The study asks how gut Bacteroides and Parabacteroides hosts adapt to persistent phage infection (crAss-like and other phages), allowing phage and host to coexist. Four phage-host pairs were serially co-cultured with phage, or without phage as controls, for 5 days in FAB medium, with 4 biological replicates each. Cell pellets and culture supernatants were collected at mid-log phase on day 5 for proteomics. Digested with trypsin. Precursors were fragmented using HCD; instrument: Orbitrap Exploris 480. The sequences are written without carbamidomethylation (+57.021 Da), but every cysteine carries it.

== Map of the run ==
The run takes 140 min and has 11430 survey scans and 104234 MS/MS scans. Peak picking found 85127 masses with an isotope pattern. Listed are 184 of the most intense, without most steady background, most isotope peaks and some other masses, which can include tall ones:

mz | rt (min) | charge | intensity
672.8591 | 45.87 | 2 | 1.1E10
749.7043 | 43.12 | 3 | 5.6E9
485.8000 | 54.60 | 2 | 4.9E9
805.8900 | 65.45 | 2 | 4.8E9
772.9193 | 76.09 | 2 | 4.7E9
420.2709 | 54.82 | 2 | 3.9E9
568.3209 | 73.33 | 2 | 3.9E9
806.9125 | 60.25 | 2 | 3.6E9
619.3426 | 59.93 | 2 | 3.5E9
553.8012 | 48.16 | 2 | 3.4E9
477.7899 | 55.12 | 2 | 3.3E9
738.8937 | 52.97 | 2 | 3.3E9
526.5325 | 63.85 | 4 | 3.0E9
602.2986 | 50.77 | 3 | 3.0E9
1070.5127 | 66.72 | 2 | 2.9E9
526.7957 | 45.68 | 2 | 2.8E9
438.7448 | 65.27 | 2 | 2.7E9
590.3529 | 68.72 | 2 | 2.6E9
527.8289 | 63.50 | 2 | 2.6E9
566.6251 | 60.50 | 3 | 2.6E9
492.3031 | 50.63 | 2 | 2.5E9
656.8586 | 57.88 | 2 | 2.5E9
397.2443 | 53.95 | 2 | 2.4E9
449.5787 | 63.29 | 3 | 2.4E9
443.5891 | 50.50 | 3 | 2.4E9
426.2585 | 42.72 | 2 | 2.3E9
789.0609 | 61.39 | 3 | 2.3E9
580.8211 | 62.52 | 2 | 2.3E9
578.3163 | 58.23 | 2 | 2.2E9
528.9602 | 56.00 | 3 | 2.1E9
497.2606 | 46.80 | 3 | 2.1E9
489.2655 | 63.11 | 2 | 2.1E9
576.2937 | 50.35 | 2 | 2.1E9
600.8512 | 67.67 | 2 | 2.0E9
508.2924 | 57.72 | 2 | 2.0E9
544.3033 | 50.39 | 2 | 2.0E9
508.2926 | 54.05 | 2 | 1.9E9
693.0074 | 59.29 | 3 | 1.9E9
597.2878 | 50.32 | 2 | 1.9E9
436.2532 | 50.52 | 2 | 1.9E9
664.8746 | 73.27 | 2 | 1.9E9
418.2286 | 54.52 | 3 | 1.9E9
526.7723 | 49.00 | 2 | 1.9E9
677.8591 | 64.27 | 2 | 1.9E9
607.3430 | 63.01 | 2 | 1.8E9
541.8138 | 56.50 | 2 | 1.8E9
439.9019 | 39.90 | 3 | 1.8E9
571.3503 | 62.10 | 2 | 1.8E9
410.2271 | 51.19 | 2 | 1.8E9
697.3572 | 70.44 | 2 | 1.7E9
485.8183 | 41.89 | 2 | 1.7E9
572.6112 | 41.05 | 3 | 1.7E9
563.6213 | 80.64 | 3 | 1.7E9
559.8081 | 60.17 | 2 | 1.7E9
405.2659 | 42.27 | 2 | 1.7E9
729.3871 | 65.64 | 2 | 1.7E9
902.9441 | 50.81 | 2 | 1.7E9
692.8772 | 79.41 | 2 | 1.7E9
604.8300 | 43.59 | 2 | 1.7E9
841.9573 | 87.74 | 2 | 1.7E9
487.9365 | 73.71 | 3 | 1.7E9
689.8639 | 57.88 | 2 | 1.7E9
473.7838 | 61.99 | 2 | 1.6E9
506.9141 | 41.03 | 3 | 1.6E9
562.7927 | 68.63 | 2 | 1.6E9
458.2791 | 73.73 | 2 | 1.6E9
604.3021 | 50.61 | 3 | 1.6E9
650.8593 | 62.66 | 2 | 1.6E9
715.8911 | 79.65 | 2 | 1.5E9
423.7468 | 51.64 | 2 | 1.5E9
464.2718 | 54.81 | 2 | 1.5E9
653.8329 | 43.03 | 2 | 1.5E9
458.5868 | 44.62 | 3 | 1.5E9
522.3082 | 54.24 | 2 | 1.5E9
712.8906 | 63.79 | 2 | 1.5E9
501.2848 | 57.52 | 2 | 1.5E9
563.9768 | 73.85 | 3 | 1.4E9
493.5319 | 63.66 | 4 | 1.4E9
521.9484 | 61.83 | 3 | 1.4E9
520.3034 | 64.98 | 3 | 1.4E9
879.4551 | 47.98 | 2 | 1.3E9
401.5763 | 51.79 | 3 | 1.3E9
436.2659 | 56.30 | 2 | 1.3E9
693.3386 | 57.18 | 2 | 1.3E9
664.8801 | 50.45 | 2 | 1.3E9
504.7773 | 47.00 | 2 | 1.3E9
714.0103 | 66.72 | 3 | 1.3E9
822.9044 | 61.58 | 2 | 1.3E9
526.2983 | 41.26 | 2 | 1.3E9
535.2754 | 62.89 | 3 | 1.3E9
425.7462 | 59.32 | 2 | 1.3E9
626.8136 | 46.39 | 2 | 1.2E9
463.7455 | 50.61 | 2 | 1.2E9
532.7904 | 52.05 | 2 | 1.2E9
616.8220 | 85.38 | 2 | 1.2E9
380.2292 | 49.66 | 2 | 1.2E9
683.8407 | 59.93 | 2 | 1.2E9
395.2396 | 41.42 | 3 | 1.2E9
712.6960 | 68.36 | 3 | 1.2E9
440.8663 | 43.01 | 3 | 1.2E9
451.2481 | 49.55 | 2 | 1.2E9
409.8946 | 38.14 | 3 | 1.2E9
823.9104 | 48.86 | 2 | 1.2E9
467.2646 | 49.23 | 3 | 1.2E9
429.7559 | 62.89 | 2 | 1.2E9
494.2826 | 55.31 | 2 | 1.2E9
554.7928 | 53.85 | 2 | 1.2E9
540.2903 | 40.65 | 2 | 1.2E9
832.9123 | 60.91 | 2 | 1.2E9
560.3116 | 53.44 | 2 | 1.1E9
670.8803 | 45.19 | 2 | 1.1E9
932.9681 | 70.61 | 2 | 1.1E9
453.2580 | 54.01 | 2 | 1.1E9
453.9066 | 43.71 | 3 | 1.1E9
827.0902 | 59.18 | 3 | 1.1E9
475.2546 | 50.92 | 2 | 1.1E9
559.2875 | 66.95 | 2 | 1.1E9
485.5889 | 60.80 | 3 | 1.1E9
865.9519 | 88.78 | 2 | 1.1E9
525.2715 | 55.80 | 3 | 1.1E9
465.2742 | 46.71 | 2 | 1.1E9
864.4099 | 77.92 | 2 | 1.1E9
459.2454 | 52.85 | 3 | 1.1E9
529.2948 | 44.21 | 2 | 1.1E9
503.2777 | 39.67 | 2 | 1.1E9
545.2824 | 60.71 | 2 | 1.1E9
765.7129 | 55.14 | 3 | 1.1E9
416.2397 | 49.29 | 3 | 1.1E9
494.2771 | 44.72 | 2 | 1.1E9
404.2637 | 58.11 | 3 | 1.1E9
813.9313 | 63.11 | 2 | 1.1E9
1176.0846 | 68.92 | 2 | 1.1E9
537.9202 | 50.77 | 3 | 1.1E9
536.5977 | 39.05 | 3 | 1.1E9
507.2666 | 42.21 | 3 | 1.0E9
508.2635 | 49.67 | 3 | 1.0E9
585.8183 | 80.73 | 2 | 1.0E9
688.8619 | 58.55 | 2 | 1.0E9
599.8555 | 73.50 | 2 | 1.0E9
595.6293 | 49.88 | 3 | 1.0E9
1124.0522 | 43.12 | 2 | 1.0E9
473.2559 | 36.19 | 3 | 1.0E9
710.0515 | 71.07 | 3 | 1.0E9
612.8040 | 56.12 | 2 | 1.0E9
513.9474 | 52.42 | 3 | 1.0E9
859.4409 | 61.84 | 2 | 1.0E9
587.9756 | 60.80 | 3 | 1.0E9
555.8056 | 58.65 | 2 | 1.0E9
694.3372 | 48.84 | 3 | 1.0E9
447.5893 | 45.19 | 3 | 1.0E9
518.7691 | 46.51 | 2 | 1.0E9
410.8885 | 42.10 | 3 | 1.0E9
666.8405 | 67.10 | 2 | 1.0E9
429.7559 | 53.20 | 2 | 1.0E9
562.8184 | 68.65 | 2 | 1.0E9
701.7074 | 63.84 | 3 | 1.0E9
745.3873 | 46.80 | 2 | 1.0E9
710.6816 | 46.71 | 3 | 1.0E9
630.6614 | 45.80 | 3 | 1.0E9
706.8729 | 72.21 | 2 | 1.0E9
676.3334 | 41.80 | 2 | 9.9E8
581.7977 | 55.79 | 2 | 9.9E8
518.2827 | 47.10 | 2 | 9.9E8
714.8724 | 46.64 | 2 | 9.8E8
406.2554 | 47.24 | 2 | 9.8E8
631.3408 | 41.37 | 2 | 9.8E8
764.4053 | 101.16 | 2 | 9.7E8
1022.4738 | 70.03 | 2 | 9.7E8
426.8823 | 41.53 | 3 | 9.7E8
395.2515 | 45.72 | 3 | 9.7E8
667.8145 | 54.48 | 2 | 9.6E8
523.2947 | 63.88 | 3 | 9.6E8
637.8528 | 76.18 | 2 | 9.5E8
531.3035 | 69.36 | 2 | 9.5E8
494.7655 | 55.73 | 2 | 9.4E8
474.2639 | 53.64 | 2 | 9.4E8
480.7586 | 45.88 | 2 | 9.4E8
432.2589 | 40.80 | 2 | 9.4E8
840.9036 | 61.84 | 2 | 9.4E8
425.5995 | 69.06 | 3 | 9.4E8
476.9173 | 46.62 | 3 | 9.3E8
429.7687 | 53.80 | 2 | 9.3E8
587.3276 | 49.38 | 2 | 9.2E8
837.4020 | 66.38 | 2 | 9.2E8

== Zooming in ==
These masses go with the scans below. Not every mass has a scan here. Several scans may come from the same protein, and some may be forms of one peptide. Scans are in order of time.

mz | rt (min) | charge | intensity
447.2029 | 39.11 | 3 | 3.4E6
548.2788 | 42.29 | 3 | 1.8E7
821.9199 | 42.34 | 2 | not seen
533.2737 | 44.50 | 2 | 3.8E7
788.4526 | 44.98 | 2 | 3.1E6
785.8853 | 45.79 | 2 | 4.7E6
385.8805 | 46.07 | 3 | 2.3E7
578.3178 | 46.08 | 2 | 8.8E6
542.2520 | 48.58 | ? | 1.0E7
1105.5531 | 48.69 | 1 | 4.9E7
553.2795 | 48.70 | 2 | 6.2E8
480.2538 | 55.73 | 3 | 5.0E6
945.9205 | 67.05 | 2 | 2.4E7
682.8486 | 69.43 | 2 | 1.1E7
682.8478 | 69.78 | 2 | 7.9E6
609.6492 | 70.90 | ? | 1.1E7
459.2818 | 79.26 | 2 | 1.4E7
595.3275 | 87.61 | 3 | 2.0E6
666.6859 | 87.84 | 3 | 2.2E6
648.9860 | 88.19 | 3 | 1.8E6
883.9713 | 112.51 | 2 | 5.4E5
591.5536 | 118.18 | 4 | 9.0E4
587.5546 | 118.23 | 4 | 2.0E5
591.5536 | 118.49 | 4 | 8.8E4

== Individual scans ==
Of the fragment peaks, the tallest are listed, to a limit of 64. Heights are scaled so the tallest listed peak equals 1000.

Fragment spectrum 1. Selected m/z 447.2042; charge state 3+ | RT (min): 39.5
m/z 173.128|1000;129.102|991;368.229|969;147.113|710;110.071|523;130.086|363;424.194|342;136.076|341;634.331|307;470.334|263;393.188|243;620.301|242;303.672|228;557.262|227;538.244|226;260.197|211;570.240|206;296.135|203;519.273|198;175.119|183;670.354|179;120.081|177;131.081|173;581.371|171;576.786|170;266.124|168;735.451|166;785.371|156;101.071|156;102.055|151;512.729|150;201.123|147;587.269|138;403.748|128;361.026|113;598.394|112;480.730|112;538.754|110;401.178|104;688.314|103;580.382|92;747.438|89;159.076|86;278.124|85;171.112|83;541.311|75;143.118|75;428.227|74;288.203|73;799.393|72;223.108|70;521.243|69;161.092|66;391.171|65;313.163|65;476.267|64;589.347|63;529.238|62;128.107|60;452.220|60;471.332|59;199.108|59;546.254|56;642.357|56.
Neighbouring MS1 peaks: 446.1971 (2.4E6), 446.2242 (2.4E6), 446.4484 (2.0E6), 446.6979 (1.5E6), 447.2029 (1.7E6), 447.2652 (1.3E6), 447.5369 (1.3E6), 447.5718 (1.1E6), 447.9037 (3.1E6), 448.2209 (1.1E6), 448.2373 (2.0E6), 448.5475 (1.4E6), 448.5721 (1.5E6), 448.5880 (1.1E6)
Interpreted peaks: -
Ranked matches: unknown
Part of the spectrum fits: RDEVGIEIHSGK (3+), giving y1 147.113; b3 401.178; y4 428.227; y5 541.311; b6 670.354; b7 799.393

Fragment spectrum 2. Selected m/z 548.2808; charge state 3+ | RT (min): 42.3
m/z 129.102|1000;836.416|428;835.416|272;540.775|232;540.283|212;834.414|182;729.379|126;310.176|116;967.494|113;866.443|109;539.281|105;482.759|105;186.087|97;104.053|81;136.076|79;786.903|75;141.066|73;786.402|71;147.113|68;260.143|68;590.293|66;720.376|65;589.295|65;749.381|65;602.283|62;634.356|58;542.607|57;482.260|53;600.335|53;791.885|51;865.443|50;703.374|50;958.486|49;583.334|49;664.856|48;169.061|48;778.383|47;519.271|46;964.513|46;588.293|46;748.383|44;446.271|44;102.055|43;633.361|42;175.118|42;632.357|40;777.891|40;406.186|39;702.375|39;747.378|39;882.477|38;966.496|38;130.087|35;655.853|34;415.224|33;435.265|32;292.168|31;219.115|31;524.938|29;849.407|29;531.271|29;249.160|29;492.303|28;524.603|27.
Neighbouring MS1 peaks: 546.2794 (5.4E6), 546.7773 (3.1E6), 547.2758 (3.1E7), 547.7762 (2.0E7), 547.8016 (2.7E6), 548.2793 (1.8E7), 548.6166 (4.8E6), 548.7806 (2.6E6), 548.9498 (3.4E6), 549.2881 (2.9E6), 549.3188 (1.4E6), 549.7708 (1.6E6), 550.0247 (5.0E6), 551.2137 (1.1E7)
Interpreted peaks: Imm-E 102.055; y1-H2O 129.102; y1-NH3 130.087; Imm-Y 136.076; y1 147.113; b2-NH3 169.061; b2 186.087; y2-H2O 292.168; y2 310.176; y6++ 415.224; y12+++ 524.603; y12+++ 13C 524.938; prec-NH3+++ 542.607; y9++ 600.335; y4 602.283; y10-H2O++ 655.853; y10++ 664.856; y11-H2O++ 720.376; y11++ 729.379; y12-NH3++ 777.891; y12++ 786.402; y12++ 13C 786.903; y7 958.486
Ranked matches:
- ANEELKEVKYEYK	0.99
Probably co-isolated: MKSDLLACR (2+), giving y1 175.118; b2 260.143; y3 406.186; y4 519.271; y5 632.357; y6 747.378; y7 834.414

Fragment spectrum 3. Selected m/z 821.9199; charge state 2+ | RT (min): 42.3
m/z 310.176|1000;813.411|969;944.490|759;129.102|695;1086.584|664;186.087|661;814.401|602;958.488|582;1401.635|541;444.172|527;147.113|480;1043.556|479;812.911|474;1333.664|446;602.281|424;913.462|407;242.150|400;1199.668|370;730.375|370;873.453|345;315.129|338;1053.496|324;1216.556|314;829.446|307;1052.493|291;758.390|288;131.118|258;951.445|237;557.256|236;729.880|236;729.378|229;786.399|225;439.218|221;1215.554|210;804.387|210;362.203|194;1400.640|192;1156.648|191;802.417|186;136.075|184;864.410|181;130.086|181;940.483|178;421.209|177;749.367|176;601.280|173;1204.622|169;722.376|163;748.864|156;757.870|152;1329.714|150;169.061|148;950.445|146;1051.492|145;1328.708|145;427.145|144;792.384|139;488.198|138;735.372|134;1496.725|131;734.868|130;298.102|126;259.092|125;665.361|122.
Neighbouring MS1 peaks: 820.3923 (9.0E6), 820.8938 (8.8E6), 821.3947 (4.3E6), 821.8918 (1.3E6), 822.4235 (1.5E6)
Same neutral mass as scan 2, at another charge and at about the same time. Recurring here: that scan's b2, y1, y2, y4, y7, y11++ and y12++.
Interpreted peaks: y1-H2O 129.102; y1-NH3 130.086; Imm-Y 136.075; y1 147.113; b2-NH3 169.061; b2 186.087; int EE 259.092; b3-NH3 298.102; y2 310.176; b3 315.129; y3-H2O 421.209; b4-NH3 427.145; y3 439.218; b4 444.172; b5 557.256; y4 602.281; y11++ 729.378; y11++ 13C 729.880; y5 730.375; b12++ 748.864; b12++ 13C 749.367; y12++ 786.399; prec-H2O++ 812.911; prec-NH3++ 813.411; b7 814.401; y6 829.446; b8 913.462; y7-H2O 940.483; y7 958.488; y8 1086.584; y9 1199.668; b10 1204.622; y10 1328.708; y10 13C 1329.714; b11 1333.664; b12 1496.725
Ranked matches:
- ANEELKEVKYEYK	0.99

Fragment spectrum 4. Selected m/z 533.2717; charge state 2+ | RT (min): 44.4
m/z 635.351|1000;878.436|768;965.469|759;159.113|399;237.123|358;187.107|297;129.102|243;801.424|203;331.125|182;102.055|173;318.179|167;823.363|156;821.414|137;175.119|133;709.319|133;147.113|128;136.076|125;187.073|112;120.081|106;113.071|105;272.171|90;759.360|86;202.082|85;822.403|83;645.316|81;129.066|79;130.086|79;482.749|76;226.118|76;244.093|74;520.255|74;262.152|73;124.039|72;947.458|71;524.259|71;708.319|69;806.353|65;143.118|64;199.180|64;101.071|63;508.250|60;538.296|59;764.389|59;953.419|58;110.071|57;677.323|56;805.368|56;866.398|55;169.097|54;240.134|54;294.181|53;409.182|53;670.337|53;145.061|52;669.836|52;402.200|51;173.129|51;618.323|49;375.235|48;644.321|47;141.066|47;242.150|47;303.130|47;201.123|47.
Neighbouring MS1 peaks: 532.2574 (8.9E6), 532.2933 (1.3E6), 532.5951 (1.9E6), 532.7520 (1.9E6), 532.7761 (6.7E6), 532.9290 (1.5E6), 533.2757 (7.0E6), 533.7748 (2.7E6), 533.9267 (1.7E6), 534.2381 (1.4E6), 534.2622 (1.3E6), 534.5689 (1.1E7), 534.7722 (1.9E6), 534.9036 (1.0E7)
Interpreted peaks: Imm-E 102.055; Imm-Y 136.076; int SG 145.061; a2 159.113; b2-H2O 169.097; int LS-CO 173.129; y1 175.119; int GE 187.073; b2 187.107; int LS 201.123; int SGG 202.082; b3-H2O 226.118; int GGE 244.093; y2 262.152; y5++ 318.179; int SGGE 331.125; y3 375.235; prec-NH3++ 524.259; y4 538.296; y5-NH3 618.323; y5 635.351; y6 764.389; y7 821.414; y8 878.436; y9-H2O 947.458; y9 965.469
Ranked matches:
- VSGGEPYLSR at M+1	0.90
- TYGDHVVFK	0.05

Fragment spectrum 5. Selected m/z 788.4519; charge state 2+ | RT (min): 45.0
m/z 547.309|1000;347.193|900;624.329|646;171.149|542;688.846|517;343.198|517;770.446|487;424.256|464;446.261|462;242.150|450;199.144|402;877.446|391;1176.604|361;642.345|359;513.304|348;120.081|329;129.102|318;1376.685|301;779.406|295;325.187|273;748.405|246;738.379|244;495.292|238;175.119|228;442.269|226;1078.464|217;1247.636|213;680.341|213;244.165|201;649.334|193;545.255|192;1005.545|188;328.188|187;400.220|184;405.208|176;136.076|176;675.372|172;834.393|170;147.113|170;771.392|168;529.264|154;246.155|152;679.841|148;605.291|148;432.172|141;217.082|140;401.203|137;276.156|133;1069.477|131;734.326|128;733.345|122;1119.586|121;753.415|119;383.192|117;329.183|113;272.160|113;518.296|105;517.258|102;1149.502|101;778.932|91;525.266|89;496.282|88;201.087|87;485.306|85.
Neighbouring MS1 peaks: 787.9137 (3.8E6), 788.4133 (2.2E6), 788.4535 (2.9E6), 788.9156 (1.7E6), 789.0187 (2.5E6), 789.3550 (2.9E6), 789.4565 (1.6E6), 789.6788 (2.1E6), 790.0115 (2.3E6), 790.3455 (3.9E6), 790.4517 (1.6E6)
Interpreted peaks: -
Ranked matches: unassigned
Part of the spectrum fits: VVEAGNKEVMITER (2+), giving y1 175.119; b2 199.144; b3 328.188; y3 405.208; y4 518.296; y5 649.334; y6 748.405; y7 877.446; y8 1005.545; y9 1119.586; y10 1176.604; y11 1247.636; y12 1376.685

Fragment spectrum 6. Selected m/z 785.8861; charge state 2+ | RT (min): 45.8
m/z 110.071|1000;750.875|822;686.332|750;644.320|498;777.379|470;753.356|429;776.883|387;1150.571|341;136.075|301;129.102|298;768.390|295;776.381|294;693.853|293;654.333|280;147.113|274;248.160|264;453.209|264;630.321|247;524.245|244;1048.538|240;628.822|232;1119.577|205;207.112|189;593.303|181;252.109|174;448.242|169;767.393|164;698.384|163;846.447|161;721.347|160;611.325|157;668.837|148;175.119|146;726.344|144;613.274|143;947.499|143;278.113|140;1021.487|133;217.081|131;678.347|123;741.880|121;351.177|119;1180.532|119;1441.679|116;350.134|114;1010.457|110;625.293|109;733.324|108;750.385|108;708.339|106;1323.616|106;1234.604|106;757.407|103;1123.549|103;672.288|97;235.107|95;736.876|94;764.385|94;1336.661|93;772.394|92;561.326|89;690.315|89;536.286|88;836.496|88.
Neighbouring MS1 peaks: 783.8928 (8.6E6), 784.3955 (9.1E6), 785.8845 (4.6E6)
Interpreted peaks: y1-H2O 129.102; Imm-Y 136.075; y1 147.113; a2 207.112; b2 235.107; y2 248.160; b3 350.134; y4 448.242; y5 561.326; y10++ 611.325; y11++ 668.837; y12++ 750.385; prec-H2O++ 776.883; prec-NH3++ 777.379; y7 836.496; b8 1010.457; b9 1123.549; b11 1323.616; y11 1336.661
Ranked matches:
- AYDEQQKFIAETK	0.90

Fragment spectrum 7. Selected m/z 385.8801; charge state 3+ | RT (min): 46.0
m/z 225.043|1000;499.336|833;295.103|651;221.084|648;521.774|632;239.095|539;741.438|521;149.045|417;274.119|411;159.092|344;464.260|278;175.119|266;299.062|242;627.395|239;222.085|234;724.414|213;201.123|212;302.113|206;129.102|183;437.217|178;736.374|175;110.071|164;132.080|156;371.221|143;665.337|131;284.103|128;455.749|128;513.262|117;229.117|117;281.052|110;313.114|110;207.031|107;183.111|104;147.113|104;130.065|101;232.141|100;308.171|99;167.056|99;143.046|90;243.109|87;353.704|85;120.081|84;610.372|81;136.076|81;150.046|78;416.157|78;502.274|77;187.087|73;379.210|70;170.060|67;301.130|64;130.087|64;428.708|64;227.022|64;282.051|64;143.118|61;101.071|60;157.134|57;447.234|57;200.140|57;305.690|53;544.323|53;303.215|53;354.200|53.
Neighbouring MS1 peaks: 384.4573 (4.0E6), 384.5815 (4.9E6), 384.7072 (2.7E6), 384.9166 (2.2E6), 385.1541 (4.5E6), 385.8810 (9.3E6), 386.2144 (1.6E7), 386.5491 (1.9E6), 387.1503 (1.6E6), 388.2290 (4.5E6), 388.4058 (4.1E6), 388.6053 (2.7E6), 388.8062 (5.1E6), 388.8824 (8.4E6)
Interpreted peaks: Imm-Q 101.071; Imm-W 159.092; y1 175.119; a2 201.123; b2 229.117; y2 303.215; y5-NH3++ 305.690; y6++ 371.221; int DWN 416.157; y7-NH3++ 455.749; y7++ 464.260; y4 499.336; y8-NH3++ 513.262; y8++ 521.774; y5-NH3 610.372; y5 627.395; y6-NH3 724.414; y6 741.438
Ranked matches:
- IDWNQPVKR	0.99

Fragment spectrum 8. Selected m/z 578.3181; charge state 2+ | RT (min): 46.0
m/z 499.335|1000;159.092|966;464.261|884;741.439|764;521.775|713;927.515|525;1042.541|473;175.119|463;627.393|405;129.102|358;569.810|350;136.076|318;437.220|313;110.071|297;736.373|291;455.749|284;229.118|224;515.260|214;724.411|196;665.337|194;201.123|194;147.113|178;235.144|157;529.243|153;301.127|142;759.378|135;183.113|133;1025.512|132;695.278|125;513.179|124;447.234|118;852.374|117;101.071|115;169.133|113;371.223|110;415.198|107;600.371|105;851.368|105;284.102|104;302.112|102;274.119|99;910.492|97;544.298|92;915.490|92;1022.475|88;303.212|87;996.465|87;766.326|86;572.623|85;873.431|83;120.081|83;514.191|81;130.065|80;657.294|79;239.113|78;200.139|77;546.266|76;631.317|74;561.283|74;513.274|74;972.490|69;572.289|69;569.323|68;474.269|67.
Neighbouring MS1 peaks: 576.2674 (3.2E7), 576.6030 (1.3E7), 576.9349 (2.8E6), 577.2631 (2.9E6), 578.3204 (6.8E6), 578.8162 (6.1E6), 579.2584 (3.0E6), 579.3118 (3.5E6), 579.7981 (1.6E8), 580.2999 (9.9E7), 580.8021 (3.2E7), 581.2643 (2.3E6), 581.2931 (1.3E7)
The same neutral mass as scan 7, in a different charge state and at about the same time. Recurring here: that scan's y1, y2, y4, y5, y6, y6++, y7++ and y8++.
Interpreted peaks: Imm-Q 101.071; Imm-W 159.092; y1 175.119; a2 201.123; b2 229.118; int DW-CO 274.119; int DW 302.112; y2 303.212; y6++ 371.223; b3 415.198; y7-NH3++ 455.749; y7++ 464.261; y4 499.335; y8++ 521.775; b4 529.243; y5 627.393; b5 657.294; y6-NH3 724.411; y6 741.439; y7-NH3 910.492; y7 927.515; y8-NH3 1025.512; y8 1042.541
Ranked matches:
- IDWNQPVKR	0.99

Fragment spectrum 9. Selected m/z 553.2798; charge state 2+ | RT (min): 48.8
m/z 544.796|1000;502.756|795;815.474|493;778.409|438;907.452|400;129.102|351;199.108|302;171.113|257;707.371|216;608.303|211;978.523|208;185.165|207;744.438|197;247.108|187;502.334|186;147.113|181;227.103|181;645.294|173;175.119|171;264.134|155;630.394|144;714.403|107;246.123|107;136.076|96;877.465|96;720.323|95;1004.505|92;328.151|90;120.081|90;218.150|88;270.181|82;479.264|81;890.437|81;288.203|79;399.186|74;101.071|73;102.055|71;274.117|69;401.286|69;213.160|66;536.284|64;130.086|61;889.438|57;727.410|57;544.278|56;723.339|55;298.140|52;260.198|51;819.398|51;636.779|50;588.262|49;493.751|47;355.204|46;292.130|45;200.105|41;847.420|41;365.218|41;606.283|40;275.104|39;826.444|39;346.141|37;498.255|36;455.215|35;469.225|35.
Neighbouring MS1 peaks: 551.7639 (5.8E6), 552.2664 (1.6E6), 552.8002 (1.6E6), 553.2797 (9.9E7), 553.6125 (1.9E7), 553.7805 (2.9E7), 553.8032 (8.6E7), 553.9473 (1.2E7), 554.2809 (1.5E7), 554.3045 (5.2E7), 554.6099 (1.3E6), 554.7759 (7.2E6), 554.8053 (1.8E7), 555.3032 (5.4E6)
Interpreted peaks: Imm-E 102.055; Imm-F 120.081; y1-H2O 129.102; y1-NH3 130.086; y1 147.113; a2 171.113; b2 199.108; y2 218.150; int PE 227.103; int PEA 298.140; b3 328.151; y3 365.218; b4 399.186; y4 479.264; y9-H2O++ 493.751; b5 498.255; y9++ 502.756; prec-H2O++ 544.278; y5 608.303; y6 707.371; y7 778.409; y8-H2O 889.438; y8 907.452; y9 1004.505
Ranked matches:
- TPEAVENFAK	0.99
Probably co-isolated: QYANQTLLR (2+), giving y1 175.119; y2 288.203; b2 292.130; y3 401.286; y4 502.334; y5 630.394; y6 744.438; y7 815.474; b7 819.398

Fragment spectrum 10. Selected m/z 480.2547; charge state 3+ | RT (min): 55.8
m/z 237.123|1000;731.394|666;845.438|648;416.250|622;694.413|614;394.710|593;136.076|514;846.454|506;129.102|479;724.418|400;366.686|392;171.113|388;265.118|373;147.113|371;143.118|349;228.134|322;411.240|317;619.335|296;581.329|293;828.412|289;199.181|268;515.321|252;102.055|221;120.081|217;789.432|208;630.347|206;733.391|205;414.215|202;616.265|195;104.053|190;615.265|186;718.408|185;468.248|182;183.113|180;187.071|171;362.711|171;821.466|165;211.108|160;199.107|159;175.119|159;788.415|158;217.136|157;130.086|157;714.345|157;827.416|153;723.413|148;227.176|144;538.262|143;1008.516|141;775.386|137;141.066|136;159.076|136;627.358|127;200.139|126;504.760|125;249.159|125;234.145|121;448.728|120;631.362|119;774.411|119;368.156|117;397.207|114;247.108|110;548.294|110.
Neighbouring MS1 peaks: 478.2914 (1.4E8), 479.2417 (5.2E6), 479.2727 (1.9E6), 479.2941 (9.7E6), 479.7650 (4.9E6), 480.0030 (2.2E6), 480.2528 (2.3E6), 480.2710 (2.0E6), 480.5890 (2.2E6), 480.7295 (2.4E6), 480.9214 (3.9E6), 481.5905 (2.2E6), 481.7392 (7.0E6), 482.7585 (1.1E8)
Interpreted peaks: Imm-E 102.055; y1-H2O 129.102; y1-NH3 130.086; y1 147.113; b5 538.262; b8-H2O 775.386
Ranked matches:
- SHELAPGTLLTDGK	0.60

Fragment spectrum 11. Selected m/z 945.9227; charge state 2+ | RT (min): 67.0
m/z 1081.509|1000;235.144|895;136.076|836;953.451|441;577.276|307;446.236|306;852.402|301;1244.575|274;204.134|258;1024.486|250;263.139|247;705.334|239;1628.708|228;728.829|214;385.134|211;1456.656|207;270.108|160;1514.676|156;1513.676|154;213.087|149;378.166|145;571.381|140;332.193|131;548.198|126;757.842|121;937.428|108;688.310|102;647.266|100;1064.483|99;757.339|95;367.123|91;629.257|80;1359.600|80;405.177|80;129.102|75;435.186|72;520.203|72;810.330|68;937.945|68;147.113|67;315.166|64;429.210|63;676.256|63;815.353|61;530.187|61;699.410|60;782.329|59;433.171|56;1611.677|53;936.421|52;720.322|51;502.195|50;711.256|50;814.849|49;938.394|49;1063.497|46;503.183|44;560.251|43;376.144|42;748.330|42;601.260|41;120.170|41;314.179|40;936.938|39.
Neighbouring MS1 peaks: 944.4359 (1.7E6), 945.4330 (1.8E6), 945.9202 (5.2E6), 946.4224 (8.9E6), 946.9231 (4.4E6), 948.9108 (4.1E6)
Interpreted peaks: y1-H2O 129.102; Imm-Y 136.076; y1 147.113; y2 204.134; int PD 213.087; a2 235.144; b2 263.139; int DGP 270.108; y3-H2O 314.179; y3-NH3 315.166; y3 332.193; b3 378.166; int DGPD 385.134; y4-NH3 429.210; int GPDY 433.171; b4 435.186; y4 446.236; y5-NH3 560.251; y5 577.276; b6-H2O 629.257; b6 647.266; y6-NH3 688.310; y6 705.334; y13-NH3++ 720.322; y13++ 728.829; y14-H2O++ 748.330; y14++ 757.339; y14++ 13C 757.842; b7 810.330; y15++ 814.849; y15++ 13C 815.353; y7 852.402; y8-NH3 936.421; b9 938.394; y8 953.451; y9 1024.486; y10-H2O 1063.497; y10-NH3 1064.483; y10 1081.509; y11 1244.575; y12 1359.600; y13 1456.656; y14 1513.676; y14 13C 1514.676; y15-NH3 1611.677; y15 1628.708
Ranked matches:
- YVDGPDYGATFQMNQGK	0.99

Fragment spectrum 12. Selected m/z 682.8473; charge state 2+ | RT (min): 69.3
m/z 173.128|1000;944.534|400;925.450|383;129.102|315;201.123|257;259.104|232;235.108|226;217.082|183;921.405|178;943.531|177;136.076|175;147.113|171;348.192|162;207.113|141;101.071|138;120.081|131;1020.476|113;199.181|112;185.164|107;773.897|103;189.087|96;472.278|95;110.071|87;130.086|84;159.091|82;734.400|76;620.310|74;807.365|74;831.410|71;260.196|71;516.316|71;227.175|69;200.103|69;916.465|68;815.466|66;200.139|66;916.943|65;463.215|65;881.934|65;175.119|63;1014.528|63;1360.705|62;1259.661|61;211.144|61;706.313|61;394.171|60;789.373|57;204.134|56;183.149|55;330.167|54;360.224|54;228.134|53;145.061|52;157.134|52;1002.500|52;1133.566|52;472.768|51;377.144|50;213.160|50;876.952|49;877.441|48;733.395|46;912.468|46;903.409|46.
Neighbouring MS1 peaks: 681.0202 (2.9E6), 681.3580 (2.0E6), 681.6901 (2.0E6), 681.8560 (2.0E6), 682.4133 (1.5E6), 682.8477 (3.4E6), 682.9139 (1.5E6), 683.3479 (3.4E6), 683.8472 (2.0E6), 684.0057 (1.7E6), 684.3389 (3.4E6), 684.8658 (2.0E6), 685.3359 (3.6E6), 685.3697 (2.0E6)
Interpreted peaks: y1-H2O 129.102; y1-NH3 130.086; Imm-Y 136.076; b2 145.061; y1 147.113; y2 204.134; b3 259.104; y4 360.224; y6 620.310; y7 733.395; y9 943.531
Ranked matches:
- SGNYPIIMEGVGK	0.99

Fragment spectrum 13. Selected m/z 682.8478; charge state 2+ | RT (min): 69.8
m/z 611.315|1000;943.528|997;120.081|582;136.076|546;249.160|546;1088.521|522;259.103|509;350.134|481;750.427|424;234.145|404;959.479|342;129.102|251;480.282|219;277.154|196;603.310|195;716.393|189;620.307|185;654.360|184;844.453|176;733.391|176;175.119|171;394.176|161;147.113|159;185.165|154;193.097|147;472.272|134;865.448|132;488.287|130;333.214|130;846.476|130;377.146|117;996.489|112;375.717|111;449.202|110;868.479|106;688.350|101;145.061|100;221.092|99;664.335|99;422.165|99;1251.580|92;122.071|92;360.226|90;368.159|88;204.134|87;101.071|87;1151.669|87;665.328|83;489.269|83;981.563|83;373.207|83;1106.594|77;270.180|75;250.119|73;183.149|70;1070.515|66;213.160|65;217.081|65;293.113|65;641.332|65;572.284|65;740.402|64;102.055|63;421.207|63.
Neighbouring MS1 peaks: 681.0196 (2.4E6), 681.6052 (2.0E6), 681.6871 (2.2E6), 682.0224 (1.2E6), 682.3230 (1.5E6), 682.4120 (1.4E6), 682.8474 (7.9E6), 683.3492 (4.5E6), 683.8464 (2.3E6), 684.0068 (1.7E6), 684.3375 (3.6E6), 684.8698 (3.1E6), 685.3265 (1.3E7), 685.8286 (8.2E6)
The same precursor as scan 12 and at about the same time. Recurring here: that scan's b2, b3, y1, y2, y4, y6, y7 and y9.
Interpreted peaks: Imm-E 102.055; y1-H2O 129.102; Imm-Y 136.076; b2 145.061; y1 147.113; y2 204.134; b3 259.103; y4 360.226; b4 422.165; y9++ 472.272; y5 489.269; y6 620.307; int PIIMEG 641.332; y7 733.391; y8 846.476; y9 943.528; y10 1106.594
Ranked matches:
- SGNYPIIMEGVGK	0.99
Probably co-isolated: LYEDQLDALER (2+), giving y1 175.119; b2 277.154; y5 603.310; y6 716.393; y7 844.453; y8 959.479; y9 1088.521; y10 1251.580

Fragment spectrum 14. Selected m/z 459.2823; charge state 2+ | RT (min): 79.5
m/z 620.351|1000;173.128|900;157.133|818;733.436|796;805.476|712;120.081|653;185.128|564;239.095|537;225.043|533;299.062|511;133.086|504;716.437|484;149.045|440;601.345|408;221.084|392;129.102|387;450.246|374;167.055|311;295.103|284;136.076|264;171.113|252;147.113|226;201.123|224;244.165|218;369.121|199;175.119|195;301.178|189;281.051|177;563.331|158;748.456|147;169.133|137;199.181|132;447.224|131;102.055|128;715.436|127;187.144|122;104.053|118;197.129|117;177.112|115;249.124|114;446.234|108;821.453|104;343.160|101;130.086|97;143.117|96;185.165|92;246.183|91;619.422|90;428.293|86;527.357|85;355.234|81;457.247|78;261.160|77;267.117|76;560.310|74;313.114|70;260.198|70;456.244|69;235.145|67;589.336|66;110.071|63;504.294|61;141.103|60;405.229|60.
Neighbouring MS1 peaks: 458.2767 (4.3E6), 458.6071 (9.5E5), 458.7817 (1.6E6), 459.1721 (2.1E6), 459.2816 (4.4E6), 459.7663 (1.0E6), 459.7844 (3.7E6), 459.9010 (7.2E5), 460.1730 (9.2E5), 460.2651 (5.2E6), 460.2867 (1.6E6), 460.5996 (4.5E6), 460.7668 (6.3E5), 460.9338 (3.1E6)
Interpreted peaks: Imm-F 120.081; a2 157.133; y1 175.119; b2 185.128; b4 355.234; y4 450.246; y5 563.331; y6 620.351; y7 733.436
Ranked matches:
- ALLGLGFAR	0.99

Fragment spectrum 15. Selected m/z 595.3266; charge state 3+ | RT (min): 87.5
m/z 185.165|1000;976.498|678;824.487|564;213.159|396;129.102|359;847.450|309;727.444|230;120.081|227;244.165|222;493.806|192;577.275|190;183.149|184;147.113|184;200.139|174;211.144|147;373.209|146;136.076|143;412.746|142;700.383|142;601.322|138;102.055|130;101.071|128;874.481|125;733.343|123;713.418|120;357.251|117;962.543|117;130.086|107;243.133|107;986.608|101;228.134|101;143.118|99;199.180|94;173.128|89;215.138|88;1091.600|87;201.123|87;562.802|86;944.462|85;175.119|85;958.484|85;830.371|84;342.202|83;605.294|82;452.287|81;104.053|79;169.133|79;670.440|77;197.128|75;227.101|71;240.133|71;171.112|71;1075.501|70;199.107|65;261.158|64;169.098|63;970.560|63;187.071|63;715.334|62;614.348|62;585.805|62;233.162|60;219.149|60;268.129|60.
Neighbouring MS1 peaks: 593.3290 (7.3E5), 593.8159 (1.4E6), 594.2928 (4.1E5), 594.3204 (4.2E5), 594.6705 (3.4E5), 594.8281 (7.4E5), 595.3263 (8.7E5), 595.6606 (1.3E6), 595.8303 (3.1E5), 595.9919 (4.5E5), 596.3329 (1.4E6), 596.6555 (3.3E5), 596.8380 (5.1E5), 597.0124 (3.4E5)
Interpreted peaks: a1 101.071; Imm-E 102.055; y1-H2O 129.102; y1-NH3 130.086; Imm-Y 136.076; y1 147.113; y3 373.209; y7++ 412.746; int PLLQ 452.287; b5 605.294; y5 614.348; b6-H2O 715.334; y6 727.444; b6 733.343; y7 824.487; b7-NH3 830.371
Ranked matches:
- QYALEQNLPLLQPEK	0.99
Probably co-isolated: VIEFVDELPK (2+), giving b2 213.159; y2 244.165; b3 342.202; y3 357.251; y5 601.322; y6 700.383; y7 847.450; y8 976.498

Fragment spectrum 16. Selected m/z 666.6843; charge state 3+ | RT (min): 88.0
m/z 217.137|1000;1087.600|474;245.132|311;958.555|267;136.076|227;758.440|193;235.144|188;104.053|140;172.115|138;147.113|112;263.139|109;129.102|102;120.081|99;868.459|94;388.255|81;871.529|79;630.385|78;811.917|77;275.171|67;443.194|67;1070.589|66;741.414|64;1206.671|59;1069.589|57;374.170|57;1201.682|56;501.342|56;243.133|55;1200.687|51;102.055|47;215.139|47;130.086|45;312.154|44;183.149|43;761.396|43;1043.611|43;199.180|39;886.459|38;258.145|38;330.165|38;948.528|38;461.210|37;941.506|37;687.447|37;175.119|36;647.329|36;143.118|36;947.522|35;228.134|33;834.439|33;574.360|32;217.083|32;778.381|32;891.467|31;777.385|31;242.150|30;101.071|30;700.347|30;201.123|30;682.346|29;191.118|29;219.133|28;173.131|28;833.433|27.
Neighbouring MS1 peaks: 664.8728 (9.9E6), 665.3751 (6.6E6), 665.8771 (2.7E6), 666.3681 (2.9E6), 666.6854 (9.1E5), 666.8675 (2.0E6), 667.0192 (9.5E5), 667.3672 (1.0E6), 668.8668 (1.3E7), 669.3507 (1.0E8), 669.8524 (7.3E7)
Interpreted peaks: Imm-E 102.055; y1-H2O 129.102; y1-NH3 130.086; Imm-Y 136.076; y1 147.113; a2 235.144; b2-H2O 245.132; b2 263.139; int LTD-H2O 312.154; int LTD 330.165; y5 574.360; y6 687.447; y13++ 761.396; y14++ 811.917; y15++ 868.459; y9 1043.611; y10 1206.671
Ranked matches:
- VYLTDAEYNELIEAVKK	0.99

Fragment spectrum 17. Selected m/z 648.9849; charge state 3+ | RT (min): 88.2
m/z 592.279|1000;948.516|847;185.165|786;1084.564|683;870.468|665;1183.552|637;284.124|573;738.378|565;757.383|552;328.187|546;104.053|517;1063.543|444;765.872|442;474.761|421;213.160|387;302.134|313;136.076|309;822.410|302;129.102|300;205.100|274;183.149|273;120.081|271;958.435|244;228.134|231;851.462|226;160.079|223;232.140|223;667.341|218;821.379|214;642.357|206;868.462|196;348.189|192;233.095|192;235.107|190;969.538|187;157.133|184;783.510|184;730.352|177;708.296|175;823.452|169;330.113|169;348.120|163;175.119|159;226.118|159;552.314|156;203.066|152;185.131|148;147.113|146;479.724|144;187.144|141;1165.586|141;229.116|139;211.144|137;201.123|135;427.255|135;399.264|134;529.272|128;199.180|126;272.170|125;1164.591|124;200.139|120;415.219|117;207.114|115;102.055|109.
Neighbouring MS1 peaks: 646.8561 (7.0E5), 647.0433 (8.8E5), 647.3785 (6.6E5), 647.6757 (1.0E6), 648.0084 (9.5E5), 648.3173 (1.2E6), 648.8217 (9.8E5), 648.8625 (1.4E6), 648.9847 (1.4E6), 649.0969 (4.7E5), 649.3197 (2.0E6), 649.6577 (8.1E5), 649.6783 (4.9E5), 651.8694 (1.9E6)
Interpreted peaks: Imm-E 102.055; Imm-M 104.053; Imm-Y 136.076; y1 175.119; b2 203.066; y2 232.140; b3-H2O 284.124; b3 302.134; int IAY 348.189; b4 415.219; y8++ 479.724; y10++ 592.279; y6 708.296; y12++ 730.352; y13++ 765.872; y7 821.379; y14++ 822.410; y8 958.435; y10 1183.552
Ranked matches:
- DSVIAYLPQHLMTEDGR	0.99
Probably co-isolated: VLDVIDLEQPR (2+), giving b2 213.160; y2 272.170; b3 328.187; b4 427.255; y4 529.272; y5 642.357; y6 757.383; y7 870.468; y8 969.538; y9 1084.564

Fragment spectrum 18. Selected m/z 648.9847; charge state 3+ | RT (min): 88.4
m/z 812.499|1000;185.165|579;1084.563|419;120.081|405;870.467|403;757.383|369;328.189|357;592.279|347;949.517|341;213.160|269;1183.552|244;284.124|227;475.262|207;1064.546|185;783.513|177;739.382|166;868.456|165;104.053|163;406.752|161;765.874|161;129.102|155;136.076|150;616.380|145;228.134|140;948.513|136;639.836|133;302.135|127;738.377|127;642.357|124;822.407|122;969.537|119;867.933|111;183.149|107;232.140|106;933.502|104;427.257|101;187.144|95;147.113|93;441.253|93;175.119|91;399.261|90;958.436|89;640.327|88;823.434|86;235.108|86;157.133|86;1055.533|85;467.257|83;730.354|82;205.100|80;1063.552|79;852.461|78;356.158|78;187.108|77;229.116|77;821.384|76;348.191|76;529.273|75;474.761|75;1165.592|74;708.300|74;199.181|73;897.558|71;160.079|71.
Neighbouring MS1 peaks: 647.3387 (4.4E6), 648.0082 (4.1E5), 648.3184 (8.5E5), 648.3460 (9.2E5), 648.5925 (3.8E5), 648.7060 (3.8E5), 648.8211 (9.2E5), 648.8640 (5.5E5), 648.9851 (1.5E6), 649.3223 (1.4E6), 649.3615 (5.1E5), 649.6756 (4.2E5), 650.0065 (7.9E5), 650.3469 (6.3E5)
The same precursor as scan 17 and at about the same time. The peaks in common include scan 17's y6, y7, y8, y10, y10++, y12++, y13++ and y14++.
Interpreted peaks: Imm-M 104.053; Imm-Y 136.076; y1 175.119; y2 232.140; b3-H2O 284.124; b3 302.135; y10++ 592.279; y6 708.300; y12++ 730.354; y13++ 765.874; y7 821.384; y14++ 822.407; y8 958.436; y10 1183.552
Ranked matches:
- DSVIAYLPQHLMTEDGR	0.99
Probably co-isolated: VLDVIDLEQPR (2+), giving b2 213.160; b3 328.189; b4 427.257; y4 529.273; y5 642.357; y6 757.383; y7 870.467; y8 969.537; y9 1084.563

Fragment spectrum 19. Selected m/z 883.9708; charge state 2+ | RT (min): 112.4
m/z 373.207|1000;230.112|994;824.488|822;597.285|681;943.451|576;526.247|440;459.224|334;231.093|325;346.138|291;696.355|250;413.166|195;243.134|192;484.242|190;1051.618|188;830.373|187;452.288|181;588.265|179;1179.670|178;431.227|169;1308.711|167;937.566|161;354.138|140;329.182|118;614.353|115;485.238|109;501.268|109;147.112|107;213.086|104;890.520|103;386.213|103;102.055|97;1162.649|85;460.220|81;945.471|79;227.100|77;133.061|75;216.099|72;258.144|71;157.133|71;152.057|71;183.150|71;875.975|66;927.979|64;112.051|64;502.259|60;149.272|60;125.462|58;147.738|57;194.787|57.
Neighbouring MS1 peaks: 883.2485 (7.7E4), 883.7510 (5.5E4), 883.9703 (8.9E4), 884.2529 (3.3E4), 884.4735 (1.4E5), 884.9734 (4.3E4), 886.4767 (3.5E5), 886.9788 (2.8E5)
Compared with scan 15, this peptide measures about 17.03 Da lighter. Recurring here: that scan's y1, y3, y5 and y7. Shifted by that mass: that scan's b5 to 588.265.
Interpreted peaks: Imm-E 102.055; y1 147.112; int PE 227.100; int LE 243.134; y2-H2O 258.144; b3 346.138; y3 373.207; a4 431.227; int PLLQ 452.288; b4 459.224; y4-NH3 484.242; int LEQN 485.238; y4 501.268; b5 588.265; y5 614.353; y7 824.488; b7 830.373; y8 937.566; b8 943.451; y9 1051.618; y10-NH3 1162.649; y10 1179.670; y11 1308.711
Ranked matches:
- [-17.0265]-QYALEQNLPLLQPEK	0.99

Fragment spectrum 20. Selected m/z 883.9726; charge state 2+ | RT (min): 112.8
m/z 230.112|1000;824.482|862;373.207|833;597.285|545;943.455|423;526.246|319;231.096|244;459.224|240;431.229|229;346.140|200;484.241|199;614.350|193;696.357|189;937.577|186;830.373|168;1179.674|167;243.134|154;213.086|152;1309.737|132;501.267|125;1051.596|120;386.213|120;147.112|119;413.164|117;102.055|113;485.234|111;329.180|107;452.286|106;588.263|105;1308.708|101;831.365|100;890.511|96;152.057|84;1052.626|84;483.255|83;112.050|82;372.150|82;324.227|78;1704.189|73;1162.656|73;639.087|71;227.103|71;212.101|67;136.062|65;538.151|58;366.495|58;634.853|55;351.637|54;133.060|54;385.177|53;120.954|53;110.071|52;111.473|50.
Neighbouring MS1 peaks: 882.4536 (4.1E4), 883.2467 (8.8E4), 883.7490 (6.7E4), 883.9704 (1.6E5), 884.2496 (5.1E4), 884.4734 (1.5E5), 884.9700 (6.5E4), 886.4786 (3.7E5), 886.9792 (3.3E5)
The same precursor as scan 19 and at about the same time. Shared peaks include that scan's y3, y4, y5, y7, y8, y9, y10 and y11.
Interpreted peaks: Imm-E 102.055; y1 147.112; int PE 227.103; int LE 243.134; int LPL 324.227; b3 346.140; int EQN 372.150; y3 373.207; a4 431.229; int PLLQ 452.286; b4 459.224; y4-H2O 483.255; y4-NH3 484.241; int LEQN 485.234; y4 501.267; b5 588.263; y5 614.350; y7 824.482; b7 830.373; y8 937.577; b8 943.455; y9 1051.596; y10-NH3 1162.656; y10 1179.674; y11 1308.708
Ranked matches:
- [-17.0265]-QYALEQNLPLLQPEK	0.99

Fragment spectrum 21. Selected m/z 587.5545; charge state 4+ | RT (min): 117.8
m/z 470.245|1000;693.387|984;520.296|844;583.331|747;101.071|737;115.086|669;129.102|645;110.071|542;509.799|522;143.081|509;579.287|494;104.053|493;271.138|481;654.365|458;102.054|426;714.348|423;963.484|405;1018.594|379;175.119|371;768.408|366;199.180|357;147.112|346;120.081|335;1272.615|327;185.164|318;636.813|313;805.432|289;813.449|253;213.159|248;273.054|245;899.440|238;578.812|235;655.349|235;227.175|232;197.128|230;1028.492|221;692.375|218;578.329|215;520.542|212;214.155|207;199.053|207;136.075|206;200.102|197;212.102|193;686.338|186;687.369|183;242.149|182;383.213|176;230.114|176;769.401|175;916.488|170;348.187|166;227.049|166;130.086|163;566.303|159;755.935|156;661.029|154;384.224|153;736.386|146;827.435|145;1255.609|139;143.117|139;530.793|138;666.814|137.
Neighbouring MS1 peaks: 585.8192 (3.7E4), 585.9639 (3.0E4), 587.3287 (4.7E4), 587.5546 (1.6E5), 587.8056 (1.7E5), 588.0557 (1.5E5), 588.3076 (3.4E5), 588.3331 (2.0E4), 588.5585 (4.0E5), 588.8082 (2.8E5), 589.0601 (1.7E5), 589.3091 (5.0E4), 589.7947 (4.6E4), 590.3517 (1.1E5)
Interpreted peaks: Imm-Q 101.071; Imm-E 102.054; Imm-M 104.053; Imm-H 110.071; a2 115.086; Imm-F 120.081; b2 143.081; y1 175.119; int VP 197.128; int LL-CO 199.180; int AQ 200.102; int QL-CO 214.155; int LL 227.175; int QL 242.149; b3 271.138; y3 383.213; b4 384.224; y4 470.245; y5-NH3 566.303; y10-H2O++ 579.287; y5 583.331; y11++ 636.813; y6 654.365; y12++ 686.338; y7 768.408; y8 899.440; y9 1028.492; y11 1272.615
Ranked matches:
- AAQLLNDLHVPFEMNALSAHR	0.99

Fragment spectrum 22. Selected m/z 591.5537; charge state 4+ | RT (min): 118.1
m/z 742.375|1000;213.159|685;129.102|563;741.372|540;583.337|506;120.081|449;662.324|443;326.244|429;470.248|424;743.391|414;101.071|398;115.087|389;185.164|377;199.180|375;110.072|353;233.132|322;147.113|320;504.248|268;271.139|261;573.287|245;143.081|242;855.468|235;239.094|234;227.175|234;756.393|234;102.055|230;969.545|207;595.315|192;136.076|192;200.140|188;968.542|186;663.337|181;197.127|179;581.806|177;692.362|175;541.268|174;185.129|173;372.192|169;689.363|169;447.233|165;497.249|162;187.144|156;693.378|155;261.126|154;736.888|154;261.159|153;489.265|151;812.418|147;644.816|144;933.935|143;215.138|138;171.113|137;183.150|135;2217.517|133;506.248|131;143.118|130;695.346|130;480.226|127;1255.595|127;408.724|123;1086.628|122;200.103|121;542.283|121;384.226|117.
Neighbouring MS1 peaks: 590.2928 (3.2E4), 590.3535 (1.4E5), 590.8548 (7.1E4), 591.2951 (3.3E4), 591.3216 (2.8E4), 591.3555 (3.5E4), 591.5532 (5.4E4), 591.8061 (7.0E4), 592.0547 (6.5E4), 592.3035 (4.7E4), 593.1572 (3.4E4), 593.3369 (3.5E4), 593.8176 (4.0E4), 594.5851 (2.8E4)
Against scan 21, this peptide measures about 16.00 Da heavier. Recurring here: that scan's b2, b3, b4, y4 and y5. Shifted by that mass, divided by the ion's charge: scan 21's y11++ to 644.816.
Interpreted peaks: Imm-Q 101.071; Imm-E 102.055; Imm-H 110.072; a2 115.087; Imm-F 120.081; b2 143.081; b3 271.139; b4 384.226; y4 470.248; y5 583.337; y11++ 644.816; y16++ 933.935
Ranked matches:
- AAQLLNDLHVPFEM[+15.9949]NALSAHR	0.90

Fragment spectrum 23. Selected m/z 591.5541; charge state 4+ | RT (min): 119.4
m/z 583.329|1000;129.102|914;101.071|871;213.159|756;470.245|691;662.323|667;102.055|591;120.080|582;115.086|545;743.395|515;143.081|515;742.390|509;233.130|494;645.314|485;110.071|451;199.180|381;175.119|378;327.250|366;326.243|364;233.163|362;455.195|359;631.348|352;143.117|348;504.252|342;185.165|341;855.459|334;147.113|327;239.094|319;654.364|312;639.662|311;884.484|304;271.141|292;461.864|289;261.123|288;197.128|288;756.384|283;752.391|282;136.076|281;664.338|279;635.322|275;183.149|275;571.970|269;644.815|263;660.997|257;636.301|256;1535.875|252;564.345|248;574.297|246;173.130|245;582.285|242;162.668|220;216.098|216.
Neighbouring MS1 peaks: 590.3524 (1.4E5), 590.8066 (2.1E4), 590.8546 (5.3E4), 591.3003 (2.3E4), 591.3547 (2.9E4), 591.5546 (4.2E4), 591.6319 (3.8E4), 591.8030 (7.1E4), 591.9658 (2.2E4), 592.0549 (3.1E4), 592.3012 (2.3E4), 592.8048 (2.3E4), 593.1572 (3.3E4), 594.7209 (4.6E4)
The same precursor as scan 22. The peaks in common include scan 22's b2, b3, y4, y5 and y11++.
Interpreted peaks: Imm-Q 101.071; Imm-E 102.055; Imm-H 110.071; a2 115.086; Imm-F 120.080; b2 143.081; y1 175.119; b3 271.141; y4 470.245; y5 583.329; y11-NH3++ 636.301; y11++ 644.815; y6 654.364
Ranked matches:
- AAQLLNDLHVPFEM[+15.9949]NALSAHR	0.90

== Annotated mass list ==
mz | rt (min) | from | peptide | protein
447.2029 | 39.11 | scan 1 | not assigned | -
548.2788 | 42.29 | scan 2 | ANEELKEVKYEYK | purE
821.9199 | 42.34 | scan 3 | ANEELKEVKYEYK | purE
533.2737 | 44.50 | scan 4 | VSGGEPYLSR at M+1 | clpB
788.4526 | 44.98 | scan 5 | not assigned | -
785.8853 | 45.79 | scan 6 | AYDEQQKFIAETK | Probable ATP-binding protein YbiT (A0AAQ0RQ81)
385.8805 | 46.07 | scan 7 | IDWNQPVKR | fmt
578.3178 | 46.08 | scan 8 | IDWNQPVKR | fmt
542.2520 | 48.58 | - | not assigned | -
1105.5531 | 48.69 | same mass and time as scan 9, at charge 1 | TPEAVENFAK | purE
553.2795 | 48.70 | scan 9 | TPEAVENFAK | purE
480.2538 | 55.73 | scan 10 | SHELAPGTLLTDGK (uncertain) | fmt, if the peptide is right
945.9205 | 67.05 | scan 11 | YVDGPDYGATFQMNQGK | HIT family protein (A0AAQ0RUD9)
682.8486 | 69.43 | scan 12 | SGNYPIIMEGVGK | Probable ATP-binding protein YbiT (A0AAQ0RQ81)
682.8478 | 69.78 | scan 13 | SGNYPIIMEGVGK | Probable ATP-binding protein YbiT (A0AAQ0RQ81)
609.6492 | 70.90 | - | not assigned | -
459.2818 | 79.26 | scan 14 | ALLGLGFAR | Probable ATP-binding protein YbiT (A0AAQ0RQ81)
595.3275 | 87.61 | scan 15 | QYALEQNLPLLQPEK | fmt
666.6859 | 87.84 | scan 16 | VYLTDAEYNELIEAVKK | HIT family protein (A0AAQ0RUD9)
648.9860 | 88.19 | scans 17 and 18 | DSVIAYLPQHLMTEDGR | Probable ATP-binding protein YbiT (A0AAQ0RQ81)
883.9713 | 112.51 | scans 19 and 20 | [-17.0265]-QYALEQNLPLLQPEK | fmt
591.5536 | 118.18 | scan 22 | AAQLLNDLHVPFEM[+15.9949]NALSAHR | purE
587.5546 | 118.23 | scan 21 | AAQLLNDLHVPFEMNALSAHR | purE
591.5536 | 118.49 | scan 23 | AAQLLNDLHVPFEM[+15.9949]NALSAHR | purE

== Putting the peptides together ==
- Scans 2, 3, 9, 21, 22 and 23: 3 peptides of N5-carboxyaminoimidazole ribonucleotide mutase (purE, A0A412Y7R3, Bacteroides intestinalis). These scans cover residues 21-51 and 155-167 of its 169 residues.
- Scans 6, 12, 13, 14, 17 and 18: 4 peptides of Probable ATP-binding protein YbiT (DWX27_21270, A0AAQ0RQ81, Bacteroides intestinalis). These scans cover residues 63-79, 146-154, 262-274 and 323-335 of its 544 residues.
- Scans 7, 8, 15, 19 and 20: 2 peptides of Methionyl-tRNA formyltransferase (fmt, A0A4Q5HA89, Bacteroides intestinalis). These scans cover residues 56-70 and 220-228 of its 323 residues. Scan 10 may belong here too.
- Scans 11 and 16: 2 peptides of HIT family protein (DWX27_03415, A0AAQ0RUD9, Bacteroides intestinalis). These scans cover residues 106-139 of its 141 residues.